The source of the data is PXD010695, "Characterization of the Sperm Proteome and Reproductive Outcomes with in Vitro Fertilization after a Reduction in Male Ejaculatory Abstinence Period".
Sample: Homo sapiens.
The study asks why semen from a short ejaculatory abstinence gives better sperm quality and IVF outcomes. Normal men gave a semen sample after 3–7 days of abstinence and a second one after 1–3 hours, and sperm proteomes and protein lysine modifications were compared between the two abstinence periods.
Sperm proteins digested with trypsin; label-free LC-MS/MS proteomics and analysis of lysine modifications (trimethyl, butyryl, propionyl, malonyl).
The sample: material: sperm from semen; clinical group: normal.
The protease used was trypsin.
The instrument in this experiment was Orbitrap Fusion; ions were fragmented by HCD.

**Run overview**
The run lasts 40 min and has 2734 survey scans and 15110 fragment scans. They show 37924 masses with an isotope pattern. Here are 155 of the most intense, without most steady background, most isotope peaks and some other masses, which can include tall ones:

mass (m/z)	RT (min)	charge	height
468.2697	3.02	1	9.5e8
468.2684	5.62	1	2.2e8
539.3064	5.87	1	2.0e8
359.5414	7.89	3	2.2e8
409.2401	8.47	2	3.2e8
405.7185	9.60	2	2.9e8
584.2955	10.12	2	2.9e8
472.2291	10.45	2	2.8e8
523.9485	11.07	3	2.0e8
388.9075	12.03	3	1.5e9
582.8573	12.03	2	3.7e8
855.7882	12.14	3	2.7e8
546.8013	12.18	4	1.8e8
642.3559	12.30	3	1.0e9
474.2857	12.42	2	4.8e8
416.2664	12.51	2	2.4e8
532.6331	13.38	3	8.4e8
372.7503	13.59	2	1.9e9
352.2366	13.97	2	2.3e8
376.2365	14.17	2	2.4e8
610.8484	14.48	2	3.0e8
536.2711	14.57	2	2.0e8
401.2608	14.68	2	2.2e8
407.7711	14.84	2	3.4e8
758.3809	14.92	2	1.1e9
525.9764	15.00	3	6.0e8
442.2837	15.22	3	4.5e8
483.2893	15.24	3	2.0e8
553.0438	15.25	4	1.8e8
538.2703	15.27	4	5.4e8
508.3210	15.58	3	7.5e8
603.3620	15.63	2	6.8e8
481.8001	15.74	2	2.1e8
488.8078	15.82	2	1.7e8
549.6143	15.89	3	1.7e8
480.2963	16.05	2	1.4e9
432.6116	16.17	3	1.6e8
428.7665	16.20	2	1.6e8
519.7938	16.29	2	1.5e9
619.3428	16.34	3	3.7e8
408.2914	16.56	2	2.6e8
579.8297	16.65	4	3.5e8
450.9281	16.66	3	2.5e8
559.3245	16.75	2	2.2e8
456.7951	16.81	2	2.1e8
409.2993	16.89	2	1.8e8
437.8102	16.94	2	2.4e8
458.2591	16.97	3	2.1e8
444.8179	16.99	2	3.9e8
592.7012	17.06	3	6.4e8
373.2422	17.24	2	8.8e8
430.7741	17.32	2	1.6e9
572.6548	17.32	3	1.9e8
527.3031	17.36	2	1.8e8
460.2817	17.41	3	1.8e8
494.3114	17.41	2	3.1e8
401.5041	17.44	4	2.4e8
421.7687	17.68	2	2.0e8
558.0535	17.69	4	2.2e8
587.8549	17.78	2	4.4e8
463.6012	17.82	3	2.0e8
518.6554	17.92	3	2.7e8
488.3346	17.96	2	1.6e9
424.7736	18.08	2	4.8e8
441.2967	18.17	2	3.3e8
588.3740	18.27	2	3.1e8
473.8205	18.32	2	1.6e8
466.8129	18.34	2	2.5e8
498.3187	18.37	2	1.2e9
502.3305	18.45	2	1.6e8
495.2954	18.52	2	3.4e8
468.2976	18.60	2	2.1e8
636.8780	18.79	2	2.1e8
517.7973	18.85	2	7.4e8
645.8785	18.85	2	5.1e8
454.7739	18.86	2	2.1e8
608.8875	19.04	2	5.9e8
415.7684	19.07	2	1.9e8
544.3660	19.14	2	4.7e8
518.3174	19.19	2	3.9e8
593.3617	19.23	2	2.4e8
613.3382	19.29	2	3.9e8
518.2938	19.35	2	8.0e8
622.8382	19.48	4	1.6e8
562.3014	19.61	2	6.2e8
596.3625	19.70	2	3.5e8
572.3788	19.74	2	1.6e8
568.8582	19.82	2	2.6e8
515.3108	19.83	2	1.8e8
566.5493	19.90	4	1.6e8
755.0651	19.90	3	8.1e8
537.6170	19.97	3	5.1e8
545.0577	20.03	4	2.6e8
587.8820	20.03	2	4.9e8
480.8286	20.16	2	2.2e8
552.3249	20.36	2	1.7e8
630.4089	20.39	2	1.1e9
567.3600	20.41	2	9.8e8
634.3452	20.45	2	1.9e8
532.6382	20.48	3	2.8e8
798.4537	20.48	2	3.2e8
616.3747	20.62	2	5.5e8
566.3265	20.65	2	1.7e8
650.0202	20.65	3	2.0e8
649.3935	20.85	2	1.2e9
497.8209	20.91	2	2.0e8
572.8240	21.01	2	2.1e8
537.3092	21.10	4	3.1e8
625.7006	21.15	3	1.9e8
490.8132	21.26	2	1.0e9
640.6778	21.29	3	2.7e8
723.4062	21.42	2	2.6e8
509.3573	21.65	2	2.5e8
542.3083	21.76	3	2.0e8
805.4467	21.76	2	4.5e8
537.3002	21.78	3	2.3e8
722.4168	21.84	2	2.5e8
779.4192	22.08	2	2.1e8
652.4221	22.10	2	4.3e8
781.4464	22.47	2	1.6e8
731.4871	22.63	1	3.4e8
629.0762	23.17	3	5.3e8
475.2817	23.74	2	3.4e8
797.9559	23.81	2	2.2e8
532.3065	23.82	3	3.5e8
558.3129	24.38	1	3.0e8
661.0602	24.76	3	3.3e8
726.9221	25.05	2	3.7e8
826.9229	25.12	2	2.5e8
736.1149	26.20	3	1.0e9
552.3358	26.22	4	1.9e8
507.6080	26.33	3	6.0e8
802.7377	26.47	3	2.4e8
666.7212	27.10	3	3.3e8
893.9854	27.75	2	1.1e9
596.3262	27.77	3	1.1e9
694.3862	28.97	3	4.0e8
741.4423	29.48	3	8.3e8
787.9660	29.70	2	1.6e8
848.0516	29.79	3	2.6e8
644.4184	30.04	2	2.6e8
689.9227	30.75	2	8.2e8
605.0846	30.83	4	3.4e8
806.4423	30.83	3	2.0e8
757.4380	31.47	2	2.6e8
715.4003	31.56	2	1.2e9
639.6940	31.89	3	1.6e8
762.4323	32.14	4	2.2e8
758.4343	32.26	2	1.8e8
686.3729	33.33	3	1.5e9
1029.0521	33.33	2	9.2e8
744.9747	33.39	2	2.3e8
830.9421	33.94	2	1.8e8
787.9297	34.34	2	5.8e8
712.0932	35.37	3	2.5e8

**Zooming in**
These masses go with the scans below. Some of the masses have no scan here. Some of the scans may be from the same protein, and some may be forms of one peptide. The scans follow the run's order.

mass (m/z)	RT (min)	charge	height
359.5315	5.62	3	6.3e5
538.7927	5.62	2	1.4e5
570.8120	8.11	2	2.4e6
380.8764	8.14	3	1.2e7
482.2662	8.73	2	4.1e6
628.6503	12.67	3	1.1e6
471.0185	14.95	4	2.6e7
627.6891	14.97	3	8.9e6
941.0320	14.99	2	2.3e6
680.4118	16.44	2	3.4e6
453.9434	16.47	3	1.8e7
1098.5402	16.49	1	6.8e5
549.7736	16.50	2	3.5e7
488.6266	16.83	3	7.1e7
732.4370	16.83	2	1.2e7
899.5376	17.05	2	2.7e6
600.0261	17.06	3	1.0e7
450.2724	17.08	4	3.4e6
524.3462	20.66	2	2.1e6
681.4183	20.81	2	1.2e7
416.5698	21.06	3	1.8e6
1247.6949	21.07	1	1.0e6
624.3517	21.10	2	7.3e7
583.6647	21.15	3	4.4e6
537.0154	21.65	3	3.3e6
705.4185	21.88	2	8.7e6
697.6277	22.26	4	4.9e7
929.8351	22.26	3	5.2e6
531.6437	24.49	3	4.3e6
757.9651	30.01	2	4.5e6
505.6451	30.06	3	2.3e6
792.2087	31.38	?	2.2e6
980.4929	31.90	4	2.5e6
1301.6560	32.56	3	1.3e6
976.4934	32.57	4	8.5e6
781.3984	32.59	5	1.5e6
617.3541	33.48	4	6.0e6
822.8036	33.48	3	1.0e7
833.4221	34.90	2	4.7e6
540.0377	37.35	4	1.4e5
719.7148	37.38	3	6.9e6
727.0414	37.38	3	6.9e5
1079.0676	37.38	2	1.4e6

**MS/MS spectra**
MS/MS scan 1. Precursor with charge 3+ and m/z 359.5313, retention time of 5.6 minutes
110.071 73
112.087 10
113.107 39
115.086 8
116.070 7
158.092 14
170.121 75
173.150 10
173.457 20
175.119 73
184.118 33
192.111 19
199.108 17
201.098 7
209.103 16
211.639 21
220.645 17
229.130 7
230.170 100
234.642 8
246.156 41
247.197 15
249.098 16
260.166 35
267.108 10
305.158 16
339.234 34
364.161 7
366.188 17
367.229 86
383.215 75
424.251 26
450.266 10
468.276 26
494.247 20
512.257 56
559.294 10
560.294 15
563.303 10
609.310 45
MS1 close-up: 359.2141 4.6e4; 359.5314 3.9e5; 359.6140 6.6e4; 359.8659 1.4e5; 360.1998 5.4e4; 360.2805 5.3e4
Assignment: (+229.16)-HTPEHAR (99%)
Protein: Sperm-associated antigen 6 (SPAG6, O75602)
Fragment matches: 175.119 [y1 +R] | 246.156 [y2 +A] | 383.215 [y3 +H] | 192.111 [y3(2+)] | 512.257 [y4 +E] | 609.310 [y5 +P] | 305.158 [y5(2+)] | 367.229 [b1 +(+229.16)-H] | 184.118 [b1(2+)] | 468.276 [b2 +T] | 234.642 [b2(2+)] | 158.092 [y1-NH3] | 229.130 [y2-NH3] | 366.188 [y3-NH3] | 494.247 [y4-H2O] | 450.266 [b2-H2O] | 339.234 [a1] | 199.108 [internal TP] | 209.103 [internal HA] | 249.098 [internal EH-H2O] | 267.108 [internal EH] | 364.161 [internal PEH] | 110.071 [Imm-H] | 112.087 [Imm-R-NH3] | 230.170 [intact tag]

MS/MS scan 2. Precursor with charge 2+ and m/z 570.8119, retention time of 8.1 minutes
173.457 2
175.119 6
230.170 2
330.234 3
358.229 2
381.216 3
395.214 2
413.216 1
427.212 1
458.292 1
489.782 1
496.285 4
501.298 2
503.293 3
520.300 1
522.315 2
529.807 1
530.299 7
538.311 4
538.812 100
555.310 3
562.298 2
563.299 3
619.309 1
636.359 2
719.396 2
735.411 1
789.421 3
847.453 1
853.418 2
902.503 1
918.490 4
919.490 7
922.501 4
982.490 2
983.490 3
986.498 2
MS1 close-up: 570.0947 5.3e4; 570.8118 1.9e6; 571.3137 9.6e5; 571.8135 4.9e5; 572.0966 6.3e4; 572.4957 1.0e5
Assignment: (+229.16)-QM(+15.99)NPHIR (90%)
Protein: Ubiquitin-like modifier-activating enzyme 1 (UBA1, P22314)
Fragment matches: 175.119 [y1 +R] | 522.315 [y4 +PHI] | 636.359 [y5 +N] | 358.229 [b1 +(+229.16)-Q] | 619.309 [b3 +M(+15.99)N] | 853.418 [b5 +PH] | 427.212 [b5(2+)] | 719.396 [y6-CH4SO] | 555.310 [b3-CH4SO] | 789.421 [b5-CH4SO] | 902.503 [b6-CH4SO] | 330.234 [a1] | 538.812 [p-CH4SO(2+)] | 562.298 [p-NH3(2+)] | 230.170 [intact tag]

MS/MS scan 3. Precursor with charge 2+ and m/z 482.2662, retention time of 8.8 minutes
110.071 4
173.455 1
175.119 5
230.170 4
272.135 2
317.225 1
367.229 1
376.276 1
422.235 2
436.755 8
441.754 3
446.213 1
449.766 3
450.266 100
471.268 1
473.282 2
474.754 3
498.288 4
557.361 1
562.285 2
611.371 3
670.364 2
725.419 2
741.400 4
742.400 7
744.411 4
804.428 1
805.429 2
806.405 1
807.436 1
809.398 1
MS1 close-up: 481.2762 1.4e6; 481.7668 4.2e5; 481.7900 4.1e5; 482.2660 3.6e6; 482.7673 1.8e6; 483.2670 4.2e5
Assignment: (+229.16)-GGM(+15.99)AINR (90%)
Protein: Bifunctional coenzyme A synthase (COASY, Q13057)
Fragment matches: 175.119 [y1 +R] | 473.282 [y4 +AIN] | 562.285 [b4] | 272.135 [y2-NH3] | 498.288 [b4-CH4SO] | 611.371 [b5-CH4SO] | 725.419 [b6-CH4SO] | 450.266 [p-CH4SO(2+)] | 230.170 [intact tag]

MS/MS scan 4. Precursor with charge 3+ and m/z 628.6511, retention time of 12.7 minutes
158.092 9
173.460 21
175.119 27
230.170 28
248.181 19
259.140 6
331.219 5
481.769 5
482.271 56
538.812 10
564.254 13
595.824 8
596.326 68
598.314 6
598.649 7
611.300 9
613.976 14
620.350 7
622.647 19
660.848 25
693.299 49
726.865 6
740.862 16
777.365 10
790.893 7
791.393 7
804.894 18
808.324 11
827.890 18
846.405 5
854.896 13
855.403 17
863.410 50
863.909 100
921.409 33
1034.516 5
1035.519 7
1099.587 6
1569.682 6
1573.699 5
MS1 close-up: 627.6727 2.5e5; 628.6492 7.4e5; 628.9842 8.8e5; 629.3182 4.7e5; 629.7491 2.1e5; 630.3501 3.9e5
Assignment: (+229.16)-TC(+57.02)K(+229.16)DIDEC(+57.02)QTR (99%)
Protein: Signal peptide, CUB and EGF-like domain-containing protein 2 (SCUBE2, Q9NQ36)
Fragment matches: 175.119 [y1 +R] | 564.254 [y4 +C(+57.02)QT] | 693.299 [y5 +E] | 808.324 [y6 +D] | 921.409 [y7 +I] | 777.365 [y10(2+) +C(+57.02)K(+229.16)D] | 331.219 [b1 +(+229.16)-T] | 482.271 [b4(2+) +C(+57.02)K(+229.16)D] | 538.812 [b5(2+) +I] | 596.326 [b6(2+) +D] | 660.848 [b7(2+) +E] | 740.862 [b8(2+) +C(+57.02)] | 804.894 [b9(2+) +Q] | 158.092 [y1-NH3] | 259.140 [y2-NH3] | 846.405 [b10-H2O(2+)] | 622.647 [p-H2O(3+)] | 230.170 [intact tag]

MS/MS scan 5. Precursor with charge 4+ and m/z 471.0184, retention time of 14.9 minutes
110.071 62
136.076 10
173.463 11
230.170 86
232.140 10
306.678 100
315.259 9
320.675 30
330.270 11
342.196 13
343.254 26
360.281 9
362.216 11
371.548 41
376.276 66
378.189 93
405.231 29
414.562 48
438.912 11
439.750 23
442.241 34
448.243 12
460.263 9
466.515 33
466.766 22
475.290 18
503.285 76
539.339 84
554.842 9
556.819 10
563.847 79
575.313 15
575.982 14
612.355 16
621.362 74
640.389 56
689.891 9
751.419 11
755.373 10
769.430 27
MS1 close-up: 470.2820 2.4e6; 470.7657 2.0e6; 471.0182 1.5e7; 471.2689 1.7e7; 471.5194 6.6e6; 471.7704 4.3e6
Assignment: (+229.16)-LC(+57.02)HDK(+229.16)ETYK(+229.16) (99%)
Protein: Integral membrane protein 2B (ITM2B, Q9Y287)
Fragment matches: 376.276 [y1 +K(+229.16)] | 539.339 [y2 +Y] | 640.389 [y3 +T] | 769.430 [y4 +E] | 563.847 [y5(2+) +K(+229.16)] | 621.362 [y6(2+) +D] | 689.891 [y7(2+) +H] | 460.263 [y7(3+)] | 343.254 [b1 +(+229.16)-L] | 503.285 [b2 +C(+57.02)] | 320.675 [b3(2+) +H] | 755.373 [b4 +D] | 378.189 [b4(2+)] | 556.819 [b5(2+) +K(+229.16)] | 371.548 [b5(3+)] | 414.562 [b6(3+) +E] | 448.243 [b7(3+) +T] | 751.419 [y4-H2O] | 554.842 [y5-H2O(2+)] | 315.259 [a1] | 475.290 [a2] | 612.355 [a3] | 466.515 [p-H2O(4+)] | 466.766 [p-NH3(4+)] | 110.071 [Imm-H] | 136.076 [Imm-Y] | 230.170 [intact tag]

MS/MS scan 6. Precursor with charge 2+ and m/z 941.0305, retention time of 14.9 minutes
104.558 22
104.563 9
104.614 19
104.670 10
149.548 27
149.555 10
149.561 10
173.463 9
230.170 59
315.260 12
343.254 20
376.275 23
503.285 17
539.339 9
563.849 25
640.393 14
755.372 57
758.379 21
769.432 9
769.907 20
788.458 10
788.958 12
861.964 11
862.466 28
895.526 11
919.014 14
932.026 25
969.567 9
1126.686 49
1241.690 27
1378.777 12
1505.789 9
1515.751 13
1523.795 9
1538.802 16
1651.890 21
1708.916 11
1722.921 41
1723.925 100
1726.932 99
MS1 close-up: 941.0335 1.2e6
Same neutral mass as scan 5, at another charge and at about the same time. Shared peaks include that scan's b1, b2, b4, y1, y2, y3, y4 and y5(2+).
Assignment: (+229.16)-LC(+57.02)HDK(+229.16)ETYK(+229.16) (99%)
Protein: Integral membrane protein 2B (ITM2B, Q9Y287)
Fragment matches: 376.275 [y1 +K(+229.16)] | 539.339 [y2 +Y] | 640.393 [y3 +T] | 769.432 [y4 +E] | 1126.686 [y5 +K(+229.16)] | 563.849 [y5(2+)] | 1378.777 [y7 +HD] | 1538.802 [y8 +C(+57.02)] | 769.907 [y8(2+)] | 343.254 [b1 +(+229.16)-L] | 503.285 [b2 +C(+57.02)] | 755.372 [b4 +HD] | 1505.789 [b8] | 315.260 [a1] | 932.026 [p-H2O(2+)] | 230.170 [intact tag]

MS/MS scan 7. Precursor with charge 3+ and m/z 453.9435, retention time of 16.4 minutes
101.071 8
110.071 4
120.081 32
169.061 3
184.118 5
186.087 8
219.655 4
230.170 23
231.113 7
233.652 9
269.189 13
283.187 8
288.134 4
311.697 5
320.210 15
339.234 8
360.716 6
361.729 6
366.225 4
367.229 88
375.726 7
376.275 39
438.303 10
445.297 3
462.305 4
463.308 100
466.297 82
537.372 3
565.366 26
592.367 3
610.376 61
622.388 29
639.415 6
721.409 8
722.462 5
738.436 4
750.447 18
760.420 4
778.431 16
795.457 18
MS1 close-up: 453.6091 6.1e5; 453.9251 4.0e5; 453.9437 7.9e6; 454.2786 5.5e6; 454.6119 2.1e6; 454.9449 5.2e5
Assignment: (+229.16)-HVVGQFSK(+229.16) (99%)
Protein: Sperm-associated antigen 6 (SPAG6, O75602)
Fragment matches: 376.275 [y1 +K(+229.16)] | 463.308 [y2 +S] | 610.376 [y3 +F] | 738.436 [y4 +Q] | 795.457 [y5 +G] | 367.229 [b1 +(+229.16)-H] | 184.118 [b1(2+)] | 466.297 [b2 +V] | 233.652 [b2(2+)] | 565.366 [b3 +V] | 283.187 [b3(2+)] | 622.388 [b4 +G] | 311.697 [b4(2+)] | 750.447 [b5 +Q] | 375.726 [b5(2+)] | 445.297 [y2-H2O] | 592.367 [y3-H2O] | 721.409 [y4-NH3] | 360.716 [y4-H2O(2+)] | 778.431 [y5-NH3] | 339.234 [a1] | 438.303 [a2] | 537.372 [a3] | 186.087 [internal GQ] | 101.071 [Imm-Q] | 110.071 [Imm-H] | 120.081 [Imm-F] | 230.170 [intact tag]

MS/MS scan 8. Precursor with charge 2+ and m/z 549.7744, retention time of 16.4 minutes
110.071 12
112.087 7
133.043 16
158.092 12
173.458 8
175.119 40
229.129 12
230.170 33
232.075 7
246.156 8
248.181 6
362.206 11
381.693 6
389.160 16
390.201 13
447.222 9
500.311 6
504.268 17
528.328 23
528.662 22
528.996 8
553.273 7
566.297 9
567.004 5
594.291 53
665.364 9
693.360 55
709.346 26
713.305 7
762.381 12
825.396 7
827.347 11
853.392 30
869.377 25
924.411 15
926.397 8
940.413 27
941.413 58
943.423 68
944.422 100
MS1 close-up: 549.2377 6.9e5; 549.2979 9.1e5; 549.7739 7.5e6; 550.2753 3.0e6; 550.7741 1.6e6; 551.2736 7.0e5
Assignment: (+229.16)-C(+57.02)GFVC(+57.02)AR (99%)
Protein: WAP four-disulfide core domain protein 8 (WFDC8, Q8IUA0)
Fragment matches: 175.119 [y1 +R] | 246.156 [y2 +A] | 709.346 [y6] | 390.201 [b1 +(+229.16)-C(+57.02)] | 447.222 [b2 +G] | 594.291 [b3 +F] | 693.360 [b4 +V] | 853.392 [b5 +C(+57.02)] | 158.092 [y1-NH3] | 229.129 [y2-NH3] | 389.160 [y3-NH3] | 362.206 [a1] | 566.297 [a3] | 665.364 [a4] | 825.396 [a5] | 112.087 [Imm-R-NH3] | 133.043 [Imm-C(cam)] | 230.170 [intact tag]

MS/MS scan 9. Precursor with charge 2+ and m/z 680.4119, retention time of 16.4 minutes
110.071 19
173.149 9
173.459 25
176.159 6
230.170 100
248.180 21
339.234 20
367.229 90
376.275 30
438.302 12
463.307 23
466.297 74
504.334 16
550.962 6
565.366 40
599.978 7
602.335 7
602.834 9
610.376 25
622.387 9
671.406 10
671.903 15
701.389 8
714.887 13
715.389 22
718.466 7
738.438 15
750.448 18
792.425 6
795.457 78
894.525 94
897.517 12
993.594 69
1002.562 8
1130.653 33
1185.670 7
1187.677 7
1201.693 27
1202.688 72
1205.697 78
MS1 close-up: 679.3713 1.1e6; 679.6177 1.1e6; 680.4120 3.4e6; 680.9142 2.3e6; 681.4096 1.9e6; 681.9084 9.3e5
The same neutral mass as scan 7, in a different charge state and at about the same time. Recurring here: scan 7's b3, b4, b5, y1, y2, y3, y4 and y5.
Assignment: (+229.16)-HVVGQFSK(+229.16) (99%)
Protein: Sperm-associated antigen 6 (SPAG6, O75602)
Fragment matches: 376.275 [y1 +K(+229.16)] | 463.307 [y2 +S] | 610.376 [y3 +F] | 738.438 [y4 +Q] | 795.457 [y5 +G] | 894.525 [y6 +V] | 993.594 [y7 +V] | 367.229 [b1 +(+229.16)-H] | 466.297 [b2 +V] | 565.366 [b3 +V] | 622.387 [b4 +G] | 750.448 [b5 +Q] | 897.517 [b6 +F] | 339.234 [a1] | 438.302 [a2] | 671.406 [p-H2O(2+)] | 671.903 [p-NH3(2+)] | 110.071 [Imm-H] | 230.170 [intact tag]

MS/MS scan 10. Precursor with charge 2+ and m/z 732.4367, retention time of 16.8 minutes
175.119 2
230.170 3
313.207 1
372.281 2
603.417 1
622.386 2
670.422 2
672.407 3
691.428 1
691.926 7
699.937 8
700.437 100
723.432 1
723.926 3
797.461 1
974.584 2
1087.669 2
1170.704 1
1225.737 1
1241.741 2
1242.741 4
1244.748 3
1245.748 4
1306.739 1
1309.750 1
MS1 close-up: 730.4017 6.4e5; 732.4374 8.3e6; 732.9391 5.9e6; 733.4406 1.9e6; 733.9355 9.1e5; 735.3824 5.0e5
Assignment: (+229.16)-M(+15.99)IIEEAK(+229.16)R (85%) or something unlisted (15%)
Protein: T-complex protein 1 subunit epsilon (CCT5, P48643) (or a close relative)
Fragment matches: 175.119 [y1 +R] | 603.417 [y3 +AK(+229.16)] | 974.584 [y6 +IEE] | 1087.669 [y7 +I] | 797.461 [b5-CH4SO] | 700.437 [p-CH4SO(2+)] | 723.432 [p-H2O(2+)] | 723.926 [p-NH3(2+)] | 230.170 [intact tag]

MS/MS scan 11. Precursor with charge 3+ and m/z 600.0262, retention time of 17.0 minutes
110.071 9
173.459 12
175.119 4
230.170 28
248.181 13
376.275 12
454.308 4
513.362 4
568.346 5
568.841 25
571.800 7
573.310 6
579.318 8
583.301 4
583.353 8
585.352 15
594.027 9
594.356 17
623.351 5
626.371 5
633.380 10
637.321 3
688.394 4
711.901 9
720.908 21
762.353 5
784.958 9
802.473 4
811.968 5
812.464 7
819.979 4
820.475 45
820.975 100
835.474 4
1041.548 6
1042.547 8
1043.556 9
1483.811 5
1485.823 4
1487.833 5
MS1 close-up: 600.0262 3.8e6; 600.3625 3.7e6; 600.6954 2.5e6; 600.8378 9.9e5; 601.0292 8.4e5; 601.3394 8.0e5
Assignment: no reliable match

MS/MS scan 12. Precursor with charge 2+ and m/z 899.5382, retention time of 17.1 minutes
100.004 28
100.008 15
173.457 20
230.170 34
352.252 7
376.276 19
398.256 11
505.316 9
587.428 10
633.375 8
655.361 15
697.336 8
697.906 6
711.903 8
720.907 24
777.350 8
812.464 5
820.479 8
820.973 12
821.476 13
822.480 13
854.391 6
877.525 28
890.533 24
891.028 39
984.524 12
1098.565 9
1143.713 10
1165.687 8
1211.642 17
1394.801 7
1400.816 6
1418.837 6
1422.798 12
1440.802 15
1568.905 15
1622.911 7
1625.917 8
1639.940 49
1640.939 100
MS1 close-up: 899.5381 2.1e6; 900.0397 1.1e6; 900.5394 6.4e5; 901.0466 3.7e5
Assignment: (+229.16)-K(+229.16)LNVTEQEK(+229.16) and a sodium ion in place of a proton (+21.982 Da), position not fixed by the fragments (90%)
Protein: Alpha-enolase (ENO1, P06733)
Fragment matches: 376.276 [y1 +K(+229.16)] | 655.361 [y3 +QE(+21.98)] | 984.524 [y6 +VTE] | 1098.565 [y7 +N] | 1211.642 [y8 +L] | 587.428 [b1 +(+229.16)-K(+229.16)] | 1143.713 [b6] | 1422.798 [b8 +QE(+21.98)] | 711.903 [b8(2+)] | 1394.801 [a8] | 890.533 [p-H2O(2+)] | 891.028 [p-NH3(2+)] | 230.170 [intact tag]

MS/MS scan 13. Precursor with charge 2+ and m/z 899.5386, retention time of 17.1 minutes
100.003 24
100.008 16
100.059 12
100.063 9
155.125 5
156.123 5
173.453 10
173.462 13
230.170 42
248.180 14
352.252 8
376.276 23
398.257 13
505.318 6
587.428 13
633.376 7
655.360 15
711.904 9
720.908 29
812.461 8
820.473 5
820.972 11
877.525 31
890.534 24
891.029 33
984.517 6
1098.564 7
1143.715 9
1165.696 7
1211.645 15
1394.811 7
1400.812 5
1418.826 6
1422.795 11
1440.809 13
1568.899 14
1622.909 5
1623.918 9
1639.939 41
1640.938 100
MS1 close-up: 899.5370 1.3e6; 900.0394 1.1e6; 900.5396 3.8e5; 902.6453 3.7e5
Same precursor as scan 12 and at about the same time. A modification may sit on another residue here, which would move the fragments between the two sites. The peaks in common include scan 12's b1, b8, b8(2+), y1, y6, y7 and y8.
Assignment: (+229.16)-K(+229.16)LNVTEQEK(+229.16), carrying a sodium ion in place of a proton (+21.982 Da) at an undetermined site (90%)
Protein: Alpha-enolase (ENO1, P06733)
Fragment matches: 376.276 [y1 +K(+229.16)] | 505.318 [y2 +E] | 633.376 [y3 +Q] | 984.517 [y6 +VTE(+21.98)] | 1098.564 [y7 +N] | 1211.645 [y8 +L] | 587.428 [b1 +(+229.16)-K(+229.16)] | 1165.696 [b6] | 1422.795 [b8 +QE] | 711.904 [b8(2+)] | 1394.811 [a8] | 890.534 [p-H2O(2+)] | 891.029 [p-NH3(2+)] | 230.170 [intact tag]

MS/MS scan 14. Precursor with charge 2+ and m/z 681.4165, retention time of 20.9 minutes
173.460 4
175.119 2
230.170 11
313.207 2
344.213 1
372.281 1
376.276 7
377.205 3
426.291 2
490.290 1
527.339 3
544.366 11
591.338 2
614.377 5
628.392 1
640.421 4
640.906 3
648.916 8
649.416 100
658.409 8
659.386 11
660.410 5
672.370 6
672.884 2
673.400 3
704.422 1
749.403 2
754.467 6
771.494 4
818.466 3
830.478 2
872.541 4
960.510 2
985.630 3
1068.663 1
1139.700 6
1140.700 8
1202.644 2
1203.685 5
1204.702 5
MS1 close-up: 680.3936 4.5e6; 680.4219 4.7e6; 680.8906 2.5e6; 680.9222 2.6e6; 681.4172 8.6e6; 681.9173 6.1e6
Assignment: (+229.16)-M(+15.99)LTINPAK(+229.16) (99%)
Protein: Calcium/calmodulin-dependent protein kinase type II subunit delta (CAMK2D, Q13557) (or a close relative)
Fragment matches: 376.276 [y1 +K(+229.16)] | 544.366 [y3 +PA] | 658.409 [y4 +N] | 771.494 [y5 +I] | 872.541 [y6 +T] | 985.630 [y7 +L] | 377.205 [b1 +(+229.16)-M(+15.99)] | 490.290 [b2 +L] | 591.338 [b3 +T] | 704.422 [b4 +I] | 818.466 [b5 +N] | 527.339 [y3-NH3] | 754.467 [y5-NH3] | 426.291 [b2-CH4SO] | 640.421 [b4-CH4SO] | 649.416 [p-CH4SO(2+)] | 230.170 [intact tag]

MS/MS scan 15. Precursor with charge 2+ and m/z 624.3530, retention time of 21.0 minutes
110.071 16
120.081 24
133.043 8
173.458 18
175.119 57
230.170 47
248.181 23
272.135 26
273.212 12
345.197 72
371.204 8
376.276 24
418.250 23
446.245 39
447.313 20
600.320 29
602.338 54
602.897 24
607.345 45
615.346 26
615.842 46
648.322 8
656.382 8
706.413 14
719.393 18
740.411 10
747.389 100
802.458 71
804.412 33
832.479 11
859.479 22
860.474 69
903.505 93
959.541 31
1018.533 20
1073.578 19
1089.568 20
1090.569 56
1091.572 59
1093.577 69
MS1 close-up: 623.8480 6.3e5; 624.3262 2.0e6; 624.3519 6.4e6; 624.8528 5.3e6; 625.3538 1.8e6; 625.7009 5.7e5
Assignment: (+229.16)-DTPGFIVNR (99%)
Protein: Hydroxyacyl-coenzyme A dehydrogenase, mitochondrial (HADH, Q16836)
Fragment matches: 175.119 [y1 +R] | 802.458 [y7] | 903.505 [y8 +T] | 345.197 [b1 +(+229.16)-D] | 446.245 [b2 +T] | 600.320 [b4 +PG] | 747.389 [b5 +F] | 860.474 [b6 +I] | 959.541 [b7 +V] | 1073.578 [b8 +N] | 272.135 [y2-NH3] | 371.204 [y3-NH3] | 418.250 [a2] | 719.393 [a5] | 832.479 [a6] | 615.346 [p-H2O(2+)] | 615.842 [p-NH3(2+)] | 120.081 [Imm-F] | 230.170 [intact tag]

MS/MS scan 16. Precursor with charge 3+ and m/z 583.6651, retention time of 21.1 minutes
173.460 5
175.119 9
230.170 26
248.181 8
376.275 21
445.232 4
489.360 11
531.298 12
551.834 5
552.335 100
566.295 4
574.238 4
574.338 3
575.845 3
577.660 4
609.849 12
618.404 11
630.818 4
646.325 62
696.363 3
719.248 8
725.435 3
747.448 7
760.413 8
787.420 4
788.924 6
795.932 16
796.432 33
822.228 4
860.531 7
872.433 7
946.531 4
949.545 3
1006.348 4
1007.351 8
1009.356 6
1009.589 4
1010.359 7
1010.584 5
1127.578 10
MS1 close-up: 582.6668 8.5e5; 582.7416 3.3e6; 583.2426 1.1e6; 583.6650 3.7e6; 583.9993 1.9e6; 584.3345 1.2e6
Assignment: (+229.16)-SVDDSRLEELK(+229.16) (99%)
Protein: Ubiquitin-like modifier-activating enzyme 1 (UBA1, P22314)
Fragment matches: 376.275 [y1 +K(+229.16)] | 489.360 [y2 +L] | 618.404 [y3 +E] | 747.448 [y4 +E] | 860.531 [y5 +L] | 552.335 [y7(2+) +SR] | 609.849 [y8(2+) +D] | 531.298 [b3 +(+229.16)-SVD] | 646.325 [b4 +D] | 445.232 [b6(2+) +SR] | 566.295 [b8(2+) +LE] | 630.818 [b9(2+) +E] | 872.433 [b6-NH3] | 577.660 [p-H2O(3+)] | 230.170 [intact tag]

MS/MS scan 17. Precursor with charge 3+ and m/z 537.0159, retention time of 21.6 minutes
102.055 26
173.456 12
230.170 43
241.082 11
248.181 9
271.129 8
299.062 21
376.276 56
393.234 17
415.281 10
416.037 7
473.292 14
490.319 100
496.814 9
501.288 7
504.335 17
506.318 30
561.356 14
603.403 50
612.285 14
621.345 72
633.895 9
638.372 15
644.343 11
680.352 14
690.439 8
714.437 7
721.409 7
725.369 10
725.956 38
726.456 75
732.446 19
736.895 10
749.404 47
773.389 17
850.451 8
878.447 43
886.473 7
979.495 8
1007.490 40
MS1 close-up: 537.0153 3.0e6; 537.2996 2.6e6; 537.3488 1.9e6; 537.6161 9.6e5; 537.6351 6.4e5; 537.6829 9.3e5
Assignment: (+229.16)-LEK(+229.16)YLQK(+229.16) (40%) or (+229.16)-IK(+229.16)EYIQK(+229.16) (20%) or (+229.16)-LK(+229.16)EYIQK(+229.16) (20%) or something unlisted (20%)
Fragment matches, assuming the first: 376.276 [y1 +K(+229.16)] | 504.335 [y2 +Q] | 633.895 [y6(2+)] | 415.281 [b3(2+) +(+229.16)-LEK(+229.16)] | 496.814 [b4(2+) +Y] | 102.055 [Imm-E] | 230.170 [intact tag]
Likely co-fragmented peptide: (+229.16)-YIDQEELNK(+229.16)/3 at m/z 537.30, with 490.319 [y2] | 506.318 [b2] | 603.403 [y3] | 621.345 [b3] | 732.446 [y4] | 749.404 [b4] | 878.447 [b5] | 1007.490 [b6]

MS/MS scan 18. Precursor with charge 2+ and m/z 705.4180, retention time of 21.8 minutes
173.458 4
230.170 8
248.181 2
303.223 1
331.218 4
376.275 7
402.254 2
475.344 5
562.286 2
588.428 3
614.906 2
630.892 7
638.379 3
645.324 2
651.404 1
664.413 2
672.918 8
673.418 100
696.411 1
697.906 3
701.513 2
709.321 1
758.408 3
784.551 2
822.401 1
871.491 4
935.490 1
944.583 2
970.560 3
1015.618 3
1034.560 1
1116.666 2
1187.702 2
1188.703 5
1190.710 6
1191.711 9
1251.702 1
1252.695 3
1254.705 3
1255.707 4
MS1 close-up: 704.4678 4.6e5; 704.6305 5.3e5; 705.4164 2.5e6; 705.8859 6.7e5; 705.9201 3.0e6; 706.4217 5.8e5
Assignment: (+229.16)-TAC(+57.02)M(+15.99)LIVK(+229.16) (99%)
Protein: WAP four-disulfide core domain protein 8 (WFDC8, Q8IUA0)
Fragment matches: 376.275 [y1 +K(+229.16)] | 475.344 [y2 +V] | 588.428 [y3 +I] | 701.513 [y4 +L] | 331.218 [b1 +(+229.16)-T] | 402.254 [b2 +A] | 562.286 [b3 +C(+57.02)] | 709.321 [b4 +M(+15.99)] | 822.401 [b5 +L] | 935.490 [b6 +I] | 1034.560 [b7 +V] | 784.551 [y5-CH4SO] | 944.583 [y6-CH4SO] | 1015.618 [y7-CH4SO] | 645.324 [b4-CH4SO] | 758.408 [b5-CH4SO] | 871.491 [b6-CH4SO] | 970.560 [b7-CH4SO] | 303.223 [a1] | 673.418 [p-CH4SO(2+)] | 696.411 [p-H2O(2+)] | 230.170 [intact tag]

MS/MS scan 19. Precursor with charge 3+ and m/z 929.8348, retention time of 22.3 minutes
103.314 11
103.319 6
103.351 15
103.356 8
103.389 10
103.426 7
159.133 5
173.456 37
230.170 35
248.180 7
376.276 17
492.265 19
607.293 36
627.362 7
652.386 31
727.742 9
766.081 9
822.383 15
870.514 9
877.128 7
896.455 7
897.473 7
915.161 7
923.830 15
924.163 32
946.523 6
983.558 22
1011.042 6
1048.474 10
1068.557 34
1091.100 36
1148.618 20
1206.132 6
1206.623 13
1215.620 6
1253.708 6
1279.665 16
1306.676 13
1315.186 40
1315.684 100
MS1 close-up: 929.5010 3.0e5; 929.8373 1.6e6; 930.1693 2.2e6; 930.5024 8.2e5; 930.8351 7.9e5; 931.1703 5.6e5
Assignment: (+229.16)-FDDTNPEK(+229.16)EK(+229.16)EDFEK(+229.16) (99%)
Protein: Bifunctional glutamate/proline--tRNA ligase (EPRS1, P07814)
Fragment matches: 376.276 [y1 +K(+229.16)] | 652.386 [y3 +FE] | 896.455 [y5 +ED] | 1253.708 [y6 +K(+229.16)] | 627.362 [y6(2+)] | 870.514 [y8(2+) +K(+229.16)E] | 983.558 [y10(2+) +PE] | 1091.100 [y12(2+) +TN] | 727.742 [y12(3+)] | 1148.618 [y13(2+) +D] | 766.081 [y13(3+)] | 1206.132 [y14(2+) +D] | 492.265 [b2 +(+229.16)-FD] | 607.293 [b3 +D] | 822.383 [b5 +TN] | 1048.474 [b7 +PE] | 946.523 [b10(2+) +K(+229.16)EK(+229.16)] | 1011.042 [b11(2+) +E] | 1068.557 [b12(2+) +D] | 1206.623 [b14(2+) +FE] | 923.830 [p-H2O(3+)] | 924.163 [p-NH3(3+)] | 230.170 [intact tag]

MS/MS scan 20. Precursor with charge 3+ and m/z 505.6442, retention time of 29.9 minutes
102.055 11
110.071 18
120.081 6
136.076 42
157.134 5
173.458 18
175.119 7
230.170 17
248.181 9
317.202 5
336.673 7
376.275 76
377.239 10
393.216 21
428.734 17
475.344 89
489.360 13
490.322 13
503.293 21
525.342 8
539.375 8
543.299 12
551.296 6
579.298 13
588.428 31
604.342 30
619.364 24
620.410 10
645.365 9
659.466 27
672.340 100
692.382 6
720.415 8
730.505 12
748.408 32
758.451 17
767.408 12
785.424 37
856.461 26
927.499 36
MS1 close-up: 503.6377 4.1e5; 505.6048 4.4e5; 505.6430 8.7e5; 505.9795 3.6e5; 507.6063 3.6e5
Assignment: (+229.16)-SPEELAALVK(+229.16) (99%)
Protein: Geranylgeranyl transferase type-2 subunit alpha (RABGGTA, Q92696)
Fragment matches: 376.275 [y1 +K(+229.16)] | 475.344 [y2 +V] | 588.428 [y3 +L] | 659.466 [y4 +A] | 730.505 [y5 +A] | 317.202 [b1 +(+229.16)-S] | 543.299 [b3 +PE] | 672.340 [b4 +E] | 785.424 [b5 +L] | 856.461 [b6 +A] | 927.499 [b7 +A] | 767.408 [b5-H2O] | 102.055 [Imm-E] | 230.170 [intact tag]

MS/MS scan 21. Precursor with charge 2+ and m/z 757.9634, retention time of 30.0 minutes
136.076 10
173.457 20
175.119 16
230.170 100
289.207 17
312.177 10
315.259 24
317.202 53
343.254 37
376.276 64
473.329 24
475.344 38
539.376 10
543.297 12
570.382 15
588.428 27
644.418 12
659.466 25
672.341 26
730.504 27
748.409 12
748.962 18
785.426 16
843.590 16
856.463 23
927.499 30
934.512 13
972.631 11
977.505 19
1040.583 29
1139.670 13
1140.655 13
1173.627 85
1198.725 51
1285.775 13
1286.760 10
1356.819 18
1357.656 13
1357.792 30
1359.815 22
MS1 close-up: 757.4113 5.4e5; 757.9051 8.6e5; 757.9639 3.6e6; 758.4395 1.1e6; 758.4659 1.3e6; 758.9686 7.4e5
The same neutral mass as scan 20, at another charge and at about the same time. The peaks in common include scan 20's b5, b6, b7, y1, y2, y3, y4 and y5.
Assignment: (+229.16)-SPEELAALVK(+229.16) (99%)
Protein: Geranylgeranyl transferase type-2 subunit alpha (RABGGTA, Q92696)
Fragment matches: 376.276 [y1 +K(+229.16)] | 475.344 [y2 +V] | 588.428 [y3 +L] | 659.466 [y4 +A] | 730.504 [y5 +A] | 843.590 [y6 +L] | 972.631 [y7 +E] | 1198.725 [y9 +PE] | 317.202 [b1 +(+229.16)-S] | 543.297 [b3 +PE] | 672.341 [b4 +E] | 785.426 [b5 +L] | 856.463 [b6 +A] | 927.499 [b7 +A] | 1040.583 [b8 +L] | 289.207 [a1] | 748.962 [p-H2O(2+)] | 230.170 [intact tag]

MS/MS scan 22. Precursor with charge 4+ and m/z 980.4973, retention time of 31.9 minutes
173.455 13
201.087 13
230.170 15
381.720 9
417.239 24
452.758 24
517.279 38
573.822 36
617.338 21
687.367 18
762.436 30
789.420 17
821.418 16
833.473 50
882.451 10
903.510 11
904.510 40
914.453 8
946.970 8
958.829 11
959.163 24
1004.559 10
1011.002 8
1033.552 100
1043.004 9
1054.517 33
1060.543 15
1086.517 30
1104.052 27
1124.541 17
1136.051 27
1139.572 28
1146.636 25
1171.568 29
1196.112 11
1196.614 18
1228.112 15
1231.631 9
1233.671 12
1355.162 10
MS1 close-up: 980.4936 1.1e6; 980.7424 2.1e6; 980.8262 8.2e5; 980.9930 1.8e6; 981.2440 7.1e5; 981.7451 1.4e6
Assignment: (+229.16)-VVYGGGAAEISC(+57.02)ALAVSQEADK(+229.16)C(+57.02)PTLEQYAM(+15.99)R (90%)
Protein: T-complex protein 1 subunit epsilon (CCT5, P48643)
Fragment matches: 1124.541 [y9] | 821.418 [y11(2+) +K(+229.16)C(+57.02)] | 914.453 [y13(2+) +AD] | 1043.004 [y15(2+) +QE] | 1086.517 [y16(2+) +S] | 1136.051 [y17(2+) +V] | 1171.568 [y18(2+) +A] | 1228.112 [y19(2+) +L] | 762.436 [b6] | 833.473 [b7 +A] | 904.510 [b8 +A] | 1033.552 [b9 +E] | 1146.636 [b10 +I] | 1233.671 [b11 +S] | 1060.543 [y9-CH4SO] | 789.420 [y11-CH4SO(2+)] | 882.451 [y13-CH4SO(2+)] | 1011.002 [y15-CH4SO(2+)] | 1054.517 [y16-CH4SO(2+)] | 1104.052 [y17-CH4SO(2+)] | 1139.572 [y18-CH4SO(2+)] | 1196.112 [y19-CH4SO(2+)] | 201.087 [internal AE] | 230.170 [intact tag] | 1196.614 [y19-CH4SO(2+)+i]

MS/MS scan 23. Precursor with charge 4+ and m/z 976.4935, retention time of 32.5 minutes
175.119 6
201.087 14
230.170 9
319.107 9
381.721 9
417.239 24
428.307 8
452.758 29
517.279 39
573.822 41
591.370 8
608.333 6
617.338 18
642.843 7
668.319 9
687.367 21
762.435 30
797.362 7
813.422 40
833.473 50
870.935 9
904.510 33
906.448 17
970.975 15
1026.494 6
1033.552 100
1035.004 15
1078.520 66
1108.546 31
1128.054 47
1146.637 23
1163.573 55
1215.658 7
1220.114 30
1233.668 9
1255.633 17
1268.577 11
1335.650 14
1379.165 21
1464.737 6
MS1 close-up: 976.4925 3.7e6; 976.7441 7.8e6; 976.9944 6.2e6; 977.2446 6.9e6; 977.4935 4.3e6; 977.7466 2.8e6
Against scan 22, this peptide measures about 16.02 Da lighter. The peaks in common include scan 22's b6, b7, b8, b9, b10 and b11. Moved by the same mass, divided by the ion's charge: that scan's y9 to 1108.546, y11(2+) to 813.422, y13(2+) to 906.448, y15(2+) to 1035.004, y16(2+) to 1078.520.
Assignment: (+229.16)-VVYGGGAAEISC(+57.02)ALAVSQEADK(+229.16)C(+57.02)PTLEQYAMR (99%)
Protein: T-complex protein 1 subunit epsilon (CCT5, P48643)
Fragment matches: 175.119 [y1 +R] | 668.319 [y5] | 797.362 [y6 +E] | 1108.546 [y9 +PTL] | 1268.577 [y10 +C(+57.02)] | 813.422 [y11(2+) +K(+229.16)] | 870.935 [y12(2+) +D] | 906.448 [y13(2+) +A] | 970.975 [y14(2+) +E] | 1035.004 [y15(2+) +Q] | 1078.520 [y16(2+) +S] | 1128.054 [y17(2+) +V] | 1163.573 [y18(2+) +A] | 1220.114 [y19(2+) +L] | 1255.633 [y20(2+) +A] | 1335.650 [y21(2+) +C(+57.02)] | 1379.165 [y22(2+) +S] | 428.307 [b2 +(+229.16)-VV] | 591.370 [b3 +Y] | 762.435 [b6 +GGG] | 833.473 [b7 +A] | 904.510 [b8 +A] | 1033.552 [b9 +E] | 1146.637 [b10 +I] | 1233.668 [b11 +S] | 1464.737 [b13 +C(+57.02)A] | 1026.494 [y15-NH3(2+)] | 1215.658 [b11-H2O] | 201.087 [internal AE] | 319.107 [internal SC(+57.02)A] | 230.170 [intact tag]

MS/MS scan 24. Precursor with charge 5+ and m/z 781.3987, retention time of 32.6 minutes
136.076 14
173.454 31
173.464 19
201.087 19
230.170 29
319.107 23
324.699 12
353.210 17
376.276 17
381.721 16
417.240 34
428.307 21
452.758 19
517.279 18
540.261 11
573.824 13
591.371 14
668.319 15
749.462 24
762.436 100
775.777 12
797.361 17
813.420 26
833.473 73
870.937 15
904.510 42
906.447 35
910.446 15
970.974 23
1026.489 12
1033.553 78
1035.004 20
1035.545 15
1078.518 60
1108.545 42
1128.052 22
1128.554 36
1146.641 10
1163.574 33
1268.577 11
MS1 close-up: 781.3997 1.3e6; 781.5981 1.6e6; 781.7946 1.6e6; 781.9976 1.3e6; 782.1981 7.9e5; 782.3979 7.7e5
Same neutral mass as scan 23, at another charge and at about the same time. The peaks in common include scan 23's y11(2+), y12(2+), y13(2+), y14(2+), y15(2+), y16(2+), y17(2+) and y18(2+).
Assignment: (+229.16)-VVYGGGAAEISC(+57.02)ALAVSQEADK(+229.16)C(+57.02)PTLEQYAMR (99%)
Protein: T-complex protein 1 subunit epsilon (CCT5, P48643)
Fragment matches: 540.261 [y4] | 668.319 [y5 +Q] | 797.361 [y6 +E] | 910.446 [y7 +L] | 1108.545 [y9 +PT] | 1268.577 [y10 +C(+57.02)] | 813.420 [y11(2+) +K(+229.16)] | 870.937 [y12(2+) +D] | 906.447 [y13(2+) +A] | 970.974 [y14(2+) +E] | 1035.004 [y15(2+) +Q] | 1078.518 [y16(2+) +S] | 1128.052 [y17(2+) +V] | 1163.574 [y18(2+) +A] | 428.307 [b2 +(+229.16)-VV] | 591.371 [b3 +Y] | 762.436 [b6 +GGG] | 833.473 [b7 +A] | 904.510 [b8 +A] | 1033.553 [b9 +E] | 1146.641 [b10 +I] | 1026.489 [y15-NH3(2+)] | 201.087 [internal AE] | 319.107 [internal SC(+57.02)A] | 136.076 [Imm-Y] | 230.170 [intact tag] | 1128.554 [y17(2+)+i]

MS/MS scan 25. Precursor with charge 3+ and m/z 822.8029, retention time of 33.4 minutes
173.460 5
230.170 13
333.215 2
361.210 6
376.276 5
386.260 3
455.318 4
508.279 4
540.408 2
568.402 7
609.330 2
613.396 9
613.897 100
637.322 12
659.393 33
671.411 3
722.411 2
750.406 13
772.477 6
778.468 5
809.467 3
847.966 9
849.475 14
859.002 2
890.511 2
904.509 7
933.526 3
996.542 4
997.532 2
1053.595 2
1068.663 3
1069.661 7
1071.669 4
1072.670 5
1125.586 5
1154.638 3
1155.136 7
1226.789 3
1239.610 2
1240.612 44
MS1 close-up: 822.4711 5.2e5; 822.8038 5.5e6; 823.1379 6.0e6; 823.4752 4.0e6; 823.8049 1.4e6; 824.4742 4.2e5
Assignment: (+229.16)-MFEIVFEDPK(+229.16)IPGEK(+229.16) (99%)
Protein: Bifunctional glutamate/proline--tRNA ligase (EPRS1, P07814)
Fragment matches: 376.276 [y1 +K(+229.16)] | 659.393 [y4 +PGE] | 772.477 [y5 +I] | 1226.789 [y7 +PK(+229.16)] | 613.897 [y7(2+)] | 671.411 [y8(2+) +D] | 809.467 [y10(2+) +FE] | 859.002 [y11(2+) +V] | 1053.595 [y14(2+) +FEI] | 361.210 [b1 +(+229.16)-M] | 508.279 [b2 +F] | 637.322 [b3 +E] | 750.406 [b4 +I] | 849.475 [b5 +V] | 996.542 [b6 +F] | 1125.586 [b7 +E] | 1240.612 [b8 +D] | 847.966 [b10(2+) +PK(+229.16)] | 904.509 [b11(2+) +I] | 333.215 [a1] | 609.330 [a3] | 722.411 [a4] | 455.318 [internal PK(+229.16)] | 568.402 [internal PK(+229.16)I] | 230.170 [intact tag]

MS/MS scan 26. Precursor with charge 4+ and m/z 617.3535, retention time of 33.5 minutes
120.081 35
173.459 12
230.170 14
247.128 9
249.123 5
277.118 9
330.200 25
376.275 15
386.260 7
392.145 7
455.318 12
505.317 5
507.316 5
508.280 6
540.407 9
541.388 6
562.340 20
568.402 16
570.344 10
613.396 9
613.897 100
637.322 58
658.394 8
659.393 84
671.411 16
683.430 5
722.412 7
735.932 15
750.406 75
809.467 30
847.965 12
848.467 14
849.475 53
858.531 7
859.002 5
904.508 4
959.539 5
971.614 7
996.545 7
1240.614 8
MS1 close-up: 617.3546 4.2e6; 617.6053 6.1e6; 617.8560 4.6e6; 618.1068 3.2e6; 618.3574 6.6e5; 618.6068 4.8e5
Same neutral mass as scan 25, at another charge and at about the same time. Shared peaks include scan 25's b10(2+), b11(2+), y1, y4, y7(2+), y8(2+), y10(2+) and y11(2+).
Assignment: (+229.16)-MFEIVFEDPK(+229.16)IPGEK(+229.16) (99%)
Protein: Bifunctional glutamate/proline--tRNA ligase (EPRS1, P07814)
Fragment matches: 376.275 [y1 +K(+229.16)] | 505.317 [y2 +E] | 562.340 [y3 +G] | 659.393 [y4 +P] | 330.200 [y4(2+)] | 613.897 [y7(2+) +PK(+229.16)I] | 671.411 [y8(2+) +D] | 735.932 [y9(2+) +E] | 809.467 [y10(2+) +F] | 859.002 [y11(2+) +V] | 508.280 [b2 +(+229.16)-MF] | 637.322 [b3 +E] | 750.406 [b4 +I] | 849.475 [b5 +V] | 996.545 [b6 +F] | 1240.614 [b8 +ED] | 847.965 [b10(2+) +PK(+229.16)] | 904.508 [b11(2+) +I] | 722.412 [a4] | 249.123 [internal FE-CO] | 277.118 [internal FE] | 392.145 [internal FED] | 455.318 [internal PK(+229.16)] | 568.402 [internal PK(+229.16)I] | 570.344 [internal DPK(+229.16)] | 683.430 [internal DPK(+229.16)I] | 120.081 [Imm-F] | 230.170 [intact tag] | 848.467 [b10(2+)+i]

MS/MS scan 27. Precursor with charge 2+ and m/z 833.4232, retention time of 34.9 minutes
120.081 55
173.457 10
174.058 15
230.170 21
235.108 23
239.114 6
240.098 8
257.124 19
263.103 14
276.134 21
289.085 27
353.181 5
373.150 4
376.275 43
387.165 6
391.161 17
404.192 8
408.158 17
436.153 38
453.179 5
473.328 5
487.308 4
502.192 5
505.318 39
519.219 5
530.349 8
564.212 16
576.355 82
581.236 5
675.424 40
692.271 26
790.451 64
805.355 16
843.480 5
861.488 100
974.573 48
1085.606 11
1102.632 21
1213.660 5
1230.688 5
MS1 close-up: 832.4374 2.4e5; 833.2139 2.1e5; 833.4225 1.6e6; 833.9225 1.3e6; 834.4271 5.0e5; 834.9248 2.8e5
Assignment: (+42.01)-MDFQQLADVAEK(+229.16) (99%)
Protein: Maturin (MTURN, Q8N3F0)
Fragment matches: 376.275 [y1 +K(+229.16)] | 505.318 [y2 +E] | 576.355 [y3 +A] | 675.424 [y4 +V] | 790.451 [y5 +D] | 861.488 [y6 +A] | 974.573 [y7 +L] | 1102.632 [y8 +Q] | 1230.688 [y9 +Q] | 174.058 [b1 +(+42.01)-M] | 289.085 [b2 +D] | 436.153 [b3 +F] | 564.212 [b4 +Q] | 692.271 [b5 +Q] | 805.355 [b6 +L] | 487.308 [y2-H2O] | 843.480 [y6-H2O] | 1085.606 [y8-NH3] | 1213.660 [y9-NH3] | 408.158 [a3] | 235.108 [internal DF-CO] | 257.124 [internal QQ] | 263.103 [internal DF] | 276.134 [internal FQ] | 391.161 [internal DFQ] | 404.192 [internal FQQ] | 519.219 [internal DFQQ] | 120.081 [Imm-F] | 230.170 [intact tag]

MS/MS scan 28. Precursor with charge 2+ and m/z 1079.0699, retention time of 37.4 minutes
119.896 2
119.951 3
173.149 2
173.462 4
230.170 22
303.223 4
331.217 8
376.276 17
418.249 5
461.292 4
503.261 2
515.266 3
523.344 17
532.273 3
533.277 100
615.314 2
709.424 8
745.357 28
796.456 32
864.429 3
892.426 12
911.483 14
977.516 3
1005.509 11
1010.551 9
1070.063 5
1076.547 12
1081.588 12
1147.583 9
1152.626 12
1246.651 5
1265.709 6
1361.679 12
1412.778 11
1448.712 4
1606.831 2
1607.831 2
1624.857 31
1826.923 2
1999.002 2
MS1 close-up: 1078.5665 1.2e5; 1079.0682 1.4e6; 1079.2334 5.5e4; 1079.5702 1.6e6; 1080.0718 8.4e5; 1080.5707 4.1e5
Assignment: (+229.16)-TSDPDFLAAVDSWFK(+229.16) (99%)
Protein: Beta-galactosidase-1-like protein (GLB1L, Q6UWU2)
Fragment matches: 376.276 [y1 +K(+229.16)] | 523.344 [y2 +F] | 709.424 [y3 +W] | 796.456 [y4 +S] | 911.483 [y5 +D] | 1010.551 [y6 +V] | 1081.588 [y7 +A] | 1152.626 [y8 +A] | 1265.709 [y9 +L] | 1412.778 [y10 +F] | 1624.857 [y12 +PD] | 1826.923 [y14 +SD] | 331.217 [b1 +(+229.16)-T] | 418.249 [b2 +S] | 533.277 [b3 +D] | 745.357 [b5 +PD] | 892.426 [b6 +F] | 1005.509 [b7 +L] | 1076.547 [b8 +A] | 1147.583 [b9 +A] | 1246.651 [b10 +V] | 1361.679 [b11 +D] | 1448.712 [b12 +S] | 1607.831 [y12-NH3] | 515.266 [b3-H2O] | 303.223 [a1] | 864.429 [a6] | 977.516 [a7] | 1070.063 [p-H2O(2+)] | 615.314 [internal PDFLAA] | 230.170 [intact tag]

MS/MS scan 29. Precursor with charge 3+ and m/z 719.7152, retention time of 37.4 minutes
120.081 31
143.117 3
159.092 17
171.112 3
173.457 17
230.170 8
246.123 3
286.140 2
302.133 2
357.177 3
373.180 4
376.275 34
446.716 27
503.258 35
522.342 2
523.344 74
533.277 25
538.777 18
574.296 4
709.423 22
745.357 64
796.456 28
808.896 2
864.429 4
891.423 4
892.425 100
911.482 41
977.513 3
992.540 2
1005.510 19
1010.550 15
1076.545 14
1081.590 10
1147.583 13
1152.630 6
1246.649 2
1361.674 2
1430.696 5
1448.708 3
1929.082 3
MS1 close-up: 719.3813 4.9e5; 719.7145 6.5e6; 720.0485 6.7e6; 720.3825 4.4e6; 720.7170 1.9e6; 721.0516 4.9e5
Same neutral mass as scan 28, at another charge and at about the same time. Recurring here: that scan's y1, y2, y3, y4, y5, y6, y7 and y8.
Assignment: (+229.16)-TSDPDFLAAVDSWFK(+229.16) (99%)
Protein: Beta-galactosidase-1-like protein (GLB1L, Q6UWU2)
Fragment matches: 376.275 [y1 +K(+229.16)] | 523.344 [y2 +F] | 709.423 [y3 +W] | 796.456 [y4 +S] | 911.482 [y5 +D] | 1010.550 [y6 +V] | 1081.590 [y7 +A] | 1152.630 [y8 +A] | 533.277 [b3 +(+229.16)-TSD] | 745.357 [b5 +PD] | 892.425 [b6 +F] | 1005.510 [b7 +L] | 1076.545 [b8 +A] | 1147.583 [b9 +A] | 1246.649 [b10 +V] | 1361.674 [b11 +D] | 1448.708 [b12 +S] | 992.540 [y6-H2O] | 1430.696 [b12-H2O] | 864.429 [a6] | 977.513 [a7] | 143.117 [internal AV-CO] | 171.112 [internal AV] | 286.140 [internal AVD] | 302.133 [internal VDS] | 357.177 [internal AAVD] | 120.081 [Imm-F] | 159.092 [Imm-W] | 230.170 [intact tag]

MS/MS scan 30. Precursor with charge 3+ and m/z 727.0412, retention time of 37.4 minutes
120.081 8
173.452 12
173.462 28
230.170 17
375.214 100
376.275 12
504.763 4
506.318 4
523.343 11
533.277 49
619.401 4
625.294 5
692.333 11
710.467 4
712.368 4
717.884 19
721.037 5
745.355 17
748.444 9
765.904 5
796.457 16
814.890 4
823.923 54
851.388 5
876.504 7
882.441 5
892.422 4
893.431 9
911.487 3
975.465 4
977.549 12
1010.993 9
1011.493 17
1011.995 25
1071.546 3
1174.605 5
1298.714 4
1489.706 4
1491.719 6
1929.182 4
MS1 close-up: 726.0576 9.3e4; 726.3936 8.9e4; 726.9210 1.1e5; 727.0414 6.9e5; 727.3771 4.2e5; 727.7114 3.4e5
Against scan 28, the neutral mass is about 21.98 Da heavier. Shared peaks include that scan's b3, b5, b6, y1, y2 and y4. Moved by the same mass: scan 28's y8 to 1174.605.
Assignment: (+229.16)-TSDPDFLAAVDSWFK(+229.16) with a sodium ion in place of a proton (+21.982 Da); the site is not settled (90%)
Protein: Beta-galactosidase-1-like protein (GLB1L, Q6UWU2)
Fragment matches: 376.275 [y1 +K(+229.16)] | 523.343 [y2 +F] | 796.457 [y4 +SW] | 1174.605 [y8] | 717.884 [y10(2+) +FL] | 823.923 [y12(2+) +PD] | 533.277 [b3 +(+229.16)-TSD] | 745.355 [b5 +PD] | 892.422 [b6 +F] | 506.318 [y2-NH3] | 721.037 [p-H2O(3+)] | 120.081 [Imm-F] | 230.170 [intact tag]

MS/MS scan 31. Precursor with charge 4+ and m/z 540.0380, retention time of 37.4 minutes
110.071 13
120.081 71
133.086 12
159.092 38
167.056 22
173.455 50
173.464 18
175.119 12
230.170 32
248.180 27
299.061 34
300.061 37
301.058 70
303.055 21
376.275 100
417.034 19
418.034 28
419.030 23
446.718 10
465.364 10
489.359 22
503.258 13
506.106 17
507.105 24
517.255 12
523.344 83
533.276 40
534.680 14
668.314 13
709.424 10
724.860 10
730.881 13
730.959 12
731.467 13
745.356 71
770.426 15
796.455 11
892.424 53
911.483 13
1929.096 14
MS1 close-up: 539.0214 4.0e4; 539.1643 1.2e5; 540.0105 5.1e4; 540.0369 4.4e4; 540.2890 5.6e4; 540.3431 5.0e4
Same neutral mass as scan 29, in a different charge state and at about the same time. Recurring here: scan 29's b3, b5, b6, y1, y2, y3, y4 and y5.
Assignment: (+229.16)-TSDPDFLAAVDSWFK(+229.16) (99%)
Protein: Beta-galactosidase-1-like protein (GLB1L, Q6UWU2)
Fragment matches: 376.275 [y1 +K(+229.16)] | 523.344 [y2 +F] | 709.424 [y3 +W] | 796.455 [y4 +S] | 911.483 [y5 +D] | 533.276 [b3 +(+229.16)-TSD] | 745.356 [b5 +PD] | 892.424 [b6 +F] | 120.081 [Imm-F] | 159.092 [Imm-W] | 230.170 [intact tag]

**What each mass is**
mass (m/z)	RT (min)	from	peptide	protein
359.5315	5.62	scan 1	(+229.16)-HTPEHAR	SPAG6
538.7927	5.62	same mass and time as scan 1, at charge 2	(+229.16)-HTPEHAR	SPAG6
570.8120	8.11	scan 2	(+229.16)-QM(+15.99)NPHIR	UBA1
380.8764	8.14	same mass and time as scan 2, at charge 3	(+229.16)-QM(+15.99)NPHIR	UBA1
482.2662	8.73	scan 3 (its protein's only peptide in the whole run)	(+229.16)-GGM(+15.99)AINR	COASY (rests on one peptide)
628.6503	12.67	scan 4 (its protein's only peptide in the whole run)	(+229.16)-TC(+57.02)K(+229.16)DIDEC(+57.02)QTR	SCUBE2 (rests on one peptide)
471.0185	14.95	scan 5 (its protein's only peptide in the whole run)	(+229.16)-LC(+57.02)HDK(+229.16)ETYK(+229.16)	ITM2B (rests on one peptide)
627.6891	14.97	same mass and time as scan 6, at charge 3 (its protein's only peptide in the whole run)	(+229.16)-LC(+57.02)HDK(+229.16)ETYK(+229.16)	ITM2B (rests on one peptide)
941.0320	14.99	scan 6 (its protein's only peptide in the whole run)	(+229.16)-LC(+57.02)HDK(+229.16)ETYK(+229.16)	ITM2B (rests on one peptide)
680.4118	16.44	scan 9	(+229.16)-HVVGQFSK(+229.16)	SPAG6
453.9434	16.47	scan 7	(+229.16)-HVVGQFSK(+229.16)	SPAG6
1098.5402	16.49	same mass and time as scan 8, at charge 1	(+229.16)-C(+57.02)GFVC(+57.02)AR	WFDC8
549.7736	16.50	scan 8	(+229.16)-C(+57.02)GFVC(+57.02)AR	WFDC8
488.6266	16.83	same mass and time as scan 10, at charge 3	(+229.16)-M(+15.99)IIEEAK(+229.16)R	CCT5 (or a close relative)
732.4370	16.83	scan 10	(+229.16)-M(+15.99)IIEEAK(+229.16)R	CCT5 (or a close relative)
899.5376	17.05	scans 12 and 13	(+229.16)-K(+229.16)LNVTEQEK(+229.16) and a sodium ion in place of a proton (+21.982 Da), position not fixed by the fragments	ENO1
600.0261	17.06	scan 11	unknown	-
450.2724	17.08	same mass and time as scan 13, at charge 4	(+229.16)-K(+229.16)LNVTEQEK(+229.16) plus a sodium ion in place of a proton (+21.982 Da), site not determined	ENO1
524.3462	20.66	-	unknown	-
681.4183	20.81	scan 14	(+229.16)-M(+15.99)LTINPAK(+229.16)	CAMK2D (or a close relative)
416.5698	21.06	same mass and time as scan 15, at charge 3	(+229.16)-DTPGFIVNR	HADH
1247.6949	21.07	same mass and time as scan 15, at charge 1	(+229.16)-DTPGFIVNR	HADH
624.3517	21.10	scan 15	(+229.16)-DTPGFIVNR	HADH
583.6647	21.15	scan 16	(+229.16)-SVDDSRLEELK(+229.16)	UBA1
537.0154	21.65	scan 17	(+229.16)-LEK(+229.16)YLQK(+229.16) (only a guess)	-
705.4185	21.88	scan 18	(+229.16)-TAC(+57.02)M(+15.99)LIVK(+229.16)	WFDC8
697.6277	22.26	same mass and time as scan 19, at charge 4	(+229.16)-FDDTNPEK(+229.16)EK(+229.16)EDFEK(+229.16)	EPRS1
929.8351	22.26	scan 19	(+229.16)-FDDTNPEK(+229.16)EK(+229.16)EDFEK(+229.16)	EPRS1
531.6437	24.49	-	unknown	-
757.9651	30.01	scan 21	(+229.16)-SPEELAALVK(+229.16)	RABGGTA
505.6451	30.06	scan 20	(+229.16)-SPEELAALVK(+229.16)	RABGGTA
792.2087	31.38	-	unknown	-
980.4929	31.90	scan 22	(+229.16)-VVYGGGAAEISC(+57.02)ALAVSQEADK(+229.16)C(+57.02)PTLEQYAM(+15.99)R	CCT5
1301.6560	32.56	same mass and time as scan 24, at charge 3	(+229.16)-VVYGGGAAEISC(+57.02)ALAVSQEADK(+229.16)C(+57.02)PTLEQYAMR	CCT5
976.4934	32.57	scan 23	(+229.16)-VVYGGGAAEISC(+57.02)ALAVSQEADK(+229.16)C(+57.02)PTLEQYAMR	CCT5
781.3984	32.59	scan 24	(+229.16)-VVYGGGAAEISC(+57.02)ALAVSQEADK(+229.16)C(+57.02)PTLEQYAMR	CCT5
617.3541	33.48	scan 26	(+229.16)-MFEIVFEDPK(+229.16)IPGEK(+229.16)	EPRS1
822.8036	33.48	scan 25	(+229.16)-MFEIVFEDPK(+229.16)IPGEK(+229.16)	EPRS1
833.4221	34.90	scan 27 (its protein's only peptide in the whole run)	(+42.01)-MDFQQLADVAEK(+229.16)	MTURN (rests on one peptide)
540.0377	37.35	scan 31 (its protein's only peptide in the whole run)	(+229.16)-TSDPDFLAAVDSWFK(+229.16)	GLB1L (rests on one peptide)
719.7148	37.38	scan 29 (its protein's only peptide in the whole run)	(+229.16)-TSDPDFLAAVDSWFK(+229.16)	GLB1L (rests on one peptide)
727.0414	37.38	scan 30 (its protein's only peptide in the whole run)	(+229.16)-TSDPDFLAAVDSWFK(+229.16), carrying a sodium ion in place of a proton (+21.982 Da) at an undetermined site	GLB1L (rests on one peptide)
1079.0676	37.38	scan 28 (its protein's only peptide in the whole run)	(+229.16)-TSDPDFLAAVDSWFK(+229.16)	GLB1L (rests on one peptide)

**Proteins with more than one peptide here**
- Scans 1, 7 and 9: 2 peptides of Sperm-associated antigen 6 (SPAG6, O75602). These scans cover residues 366-372 and 431-438 of its 509 residues.
- Scans 2 and 16: 2 peptides of Ubiquitin-like modifier-activating enzyme 1 (UBA1, P22314). These scans cover residues 538-544 and 820-830 of its 1058 residues.
- Scans 8 and 18: 2 peptides of WAP four-disulfide core domain protein 8 (WFDC8, Q8IUA0). These scans cover residues 143-150 and 186-192 of its 241 residues.
- Scans 10, 22, 23 and 24: 2 peptides of T-complex protein 1 subunit epsilon (CCT5, P48643). These scans cover residues 393-400 and 418-449 of its 541 residues. 1 of the peptides could also come from a close relative.
- Scans 19, 25 and 26: 2 peptides of Bifunctional glutamate/proline--tRNA ligase (EPRS1, P07814). These scans cover residues 236-250 and 1251-1265 of its 1512 residues.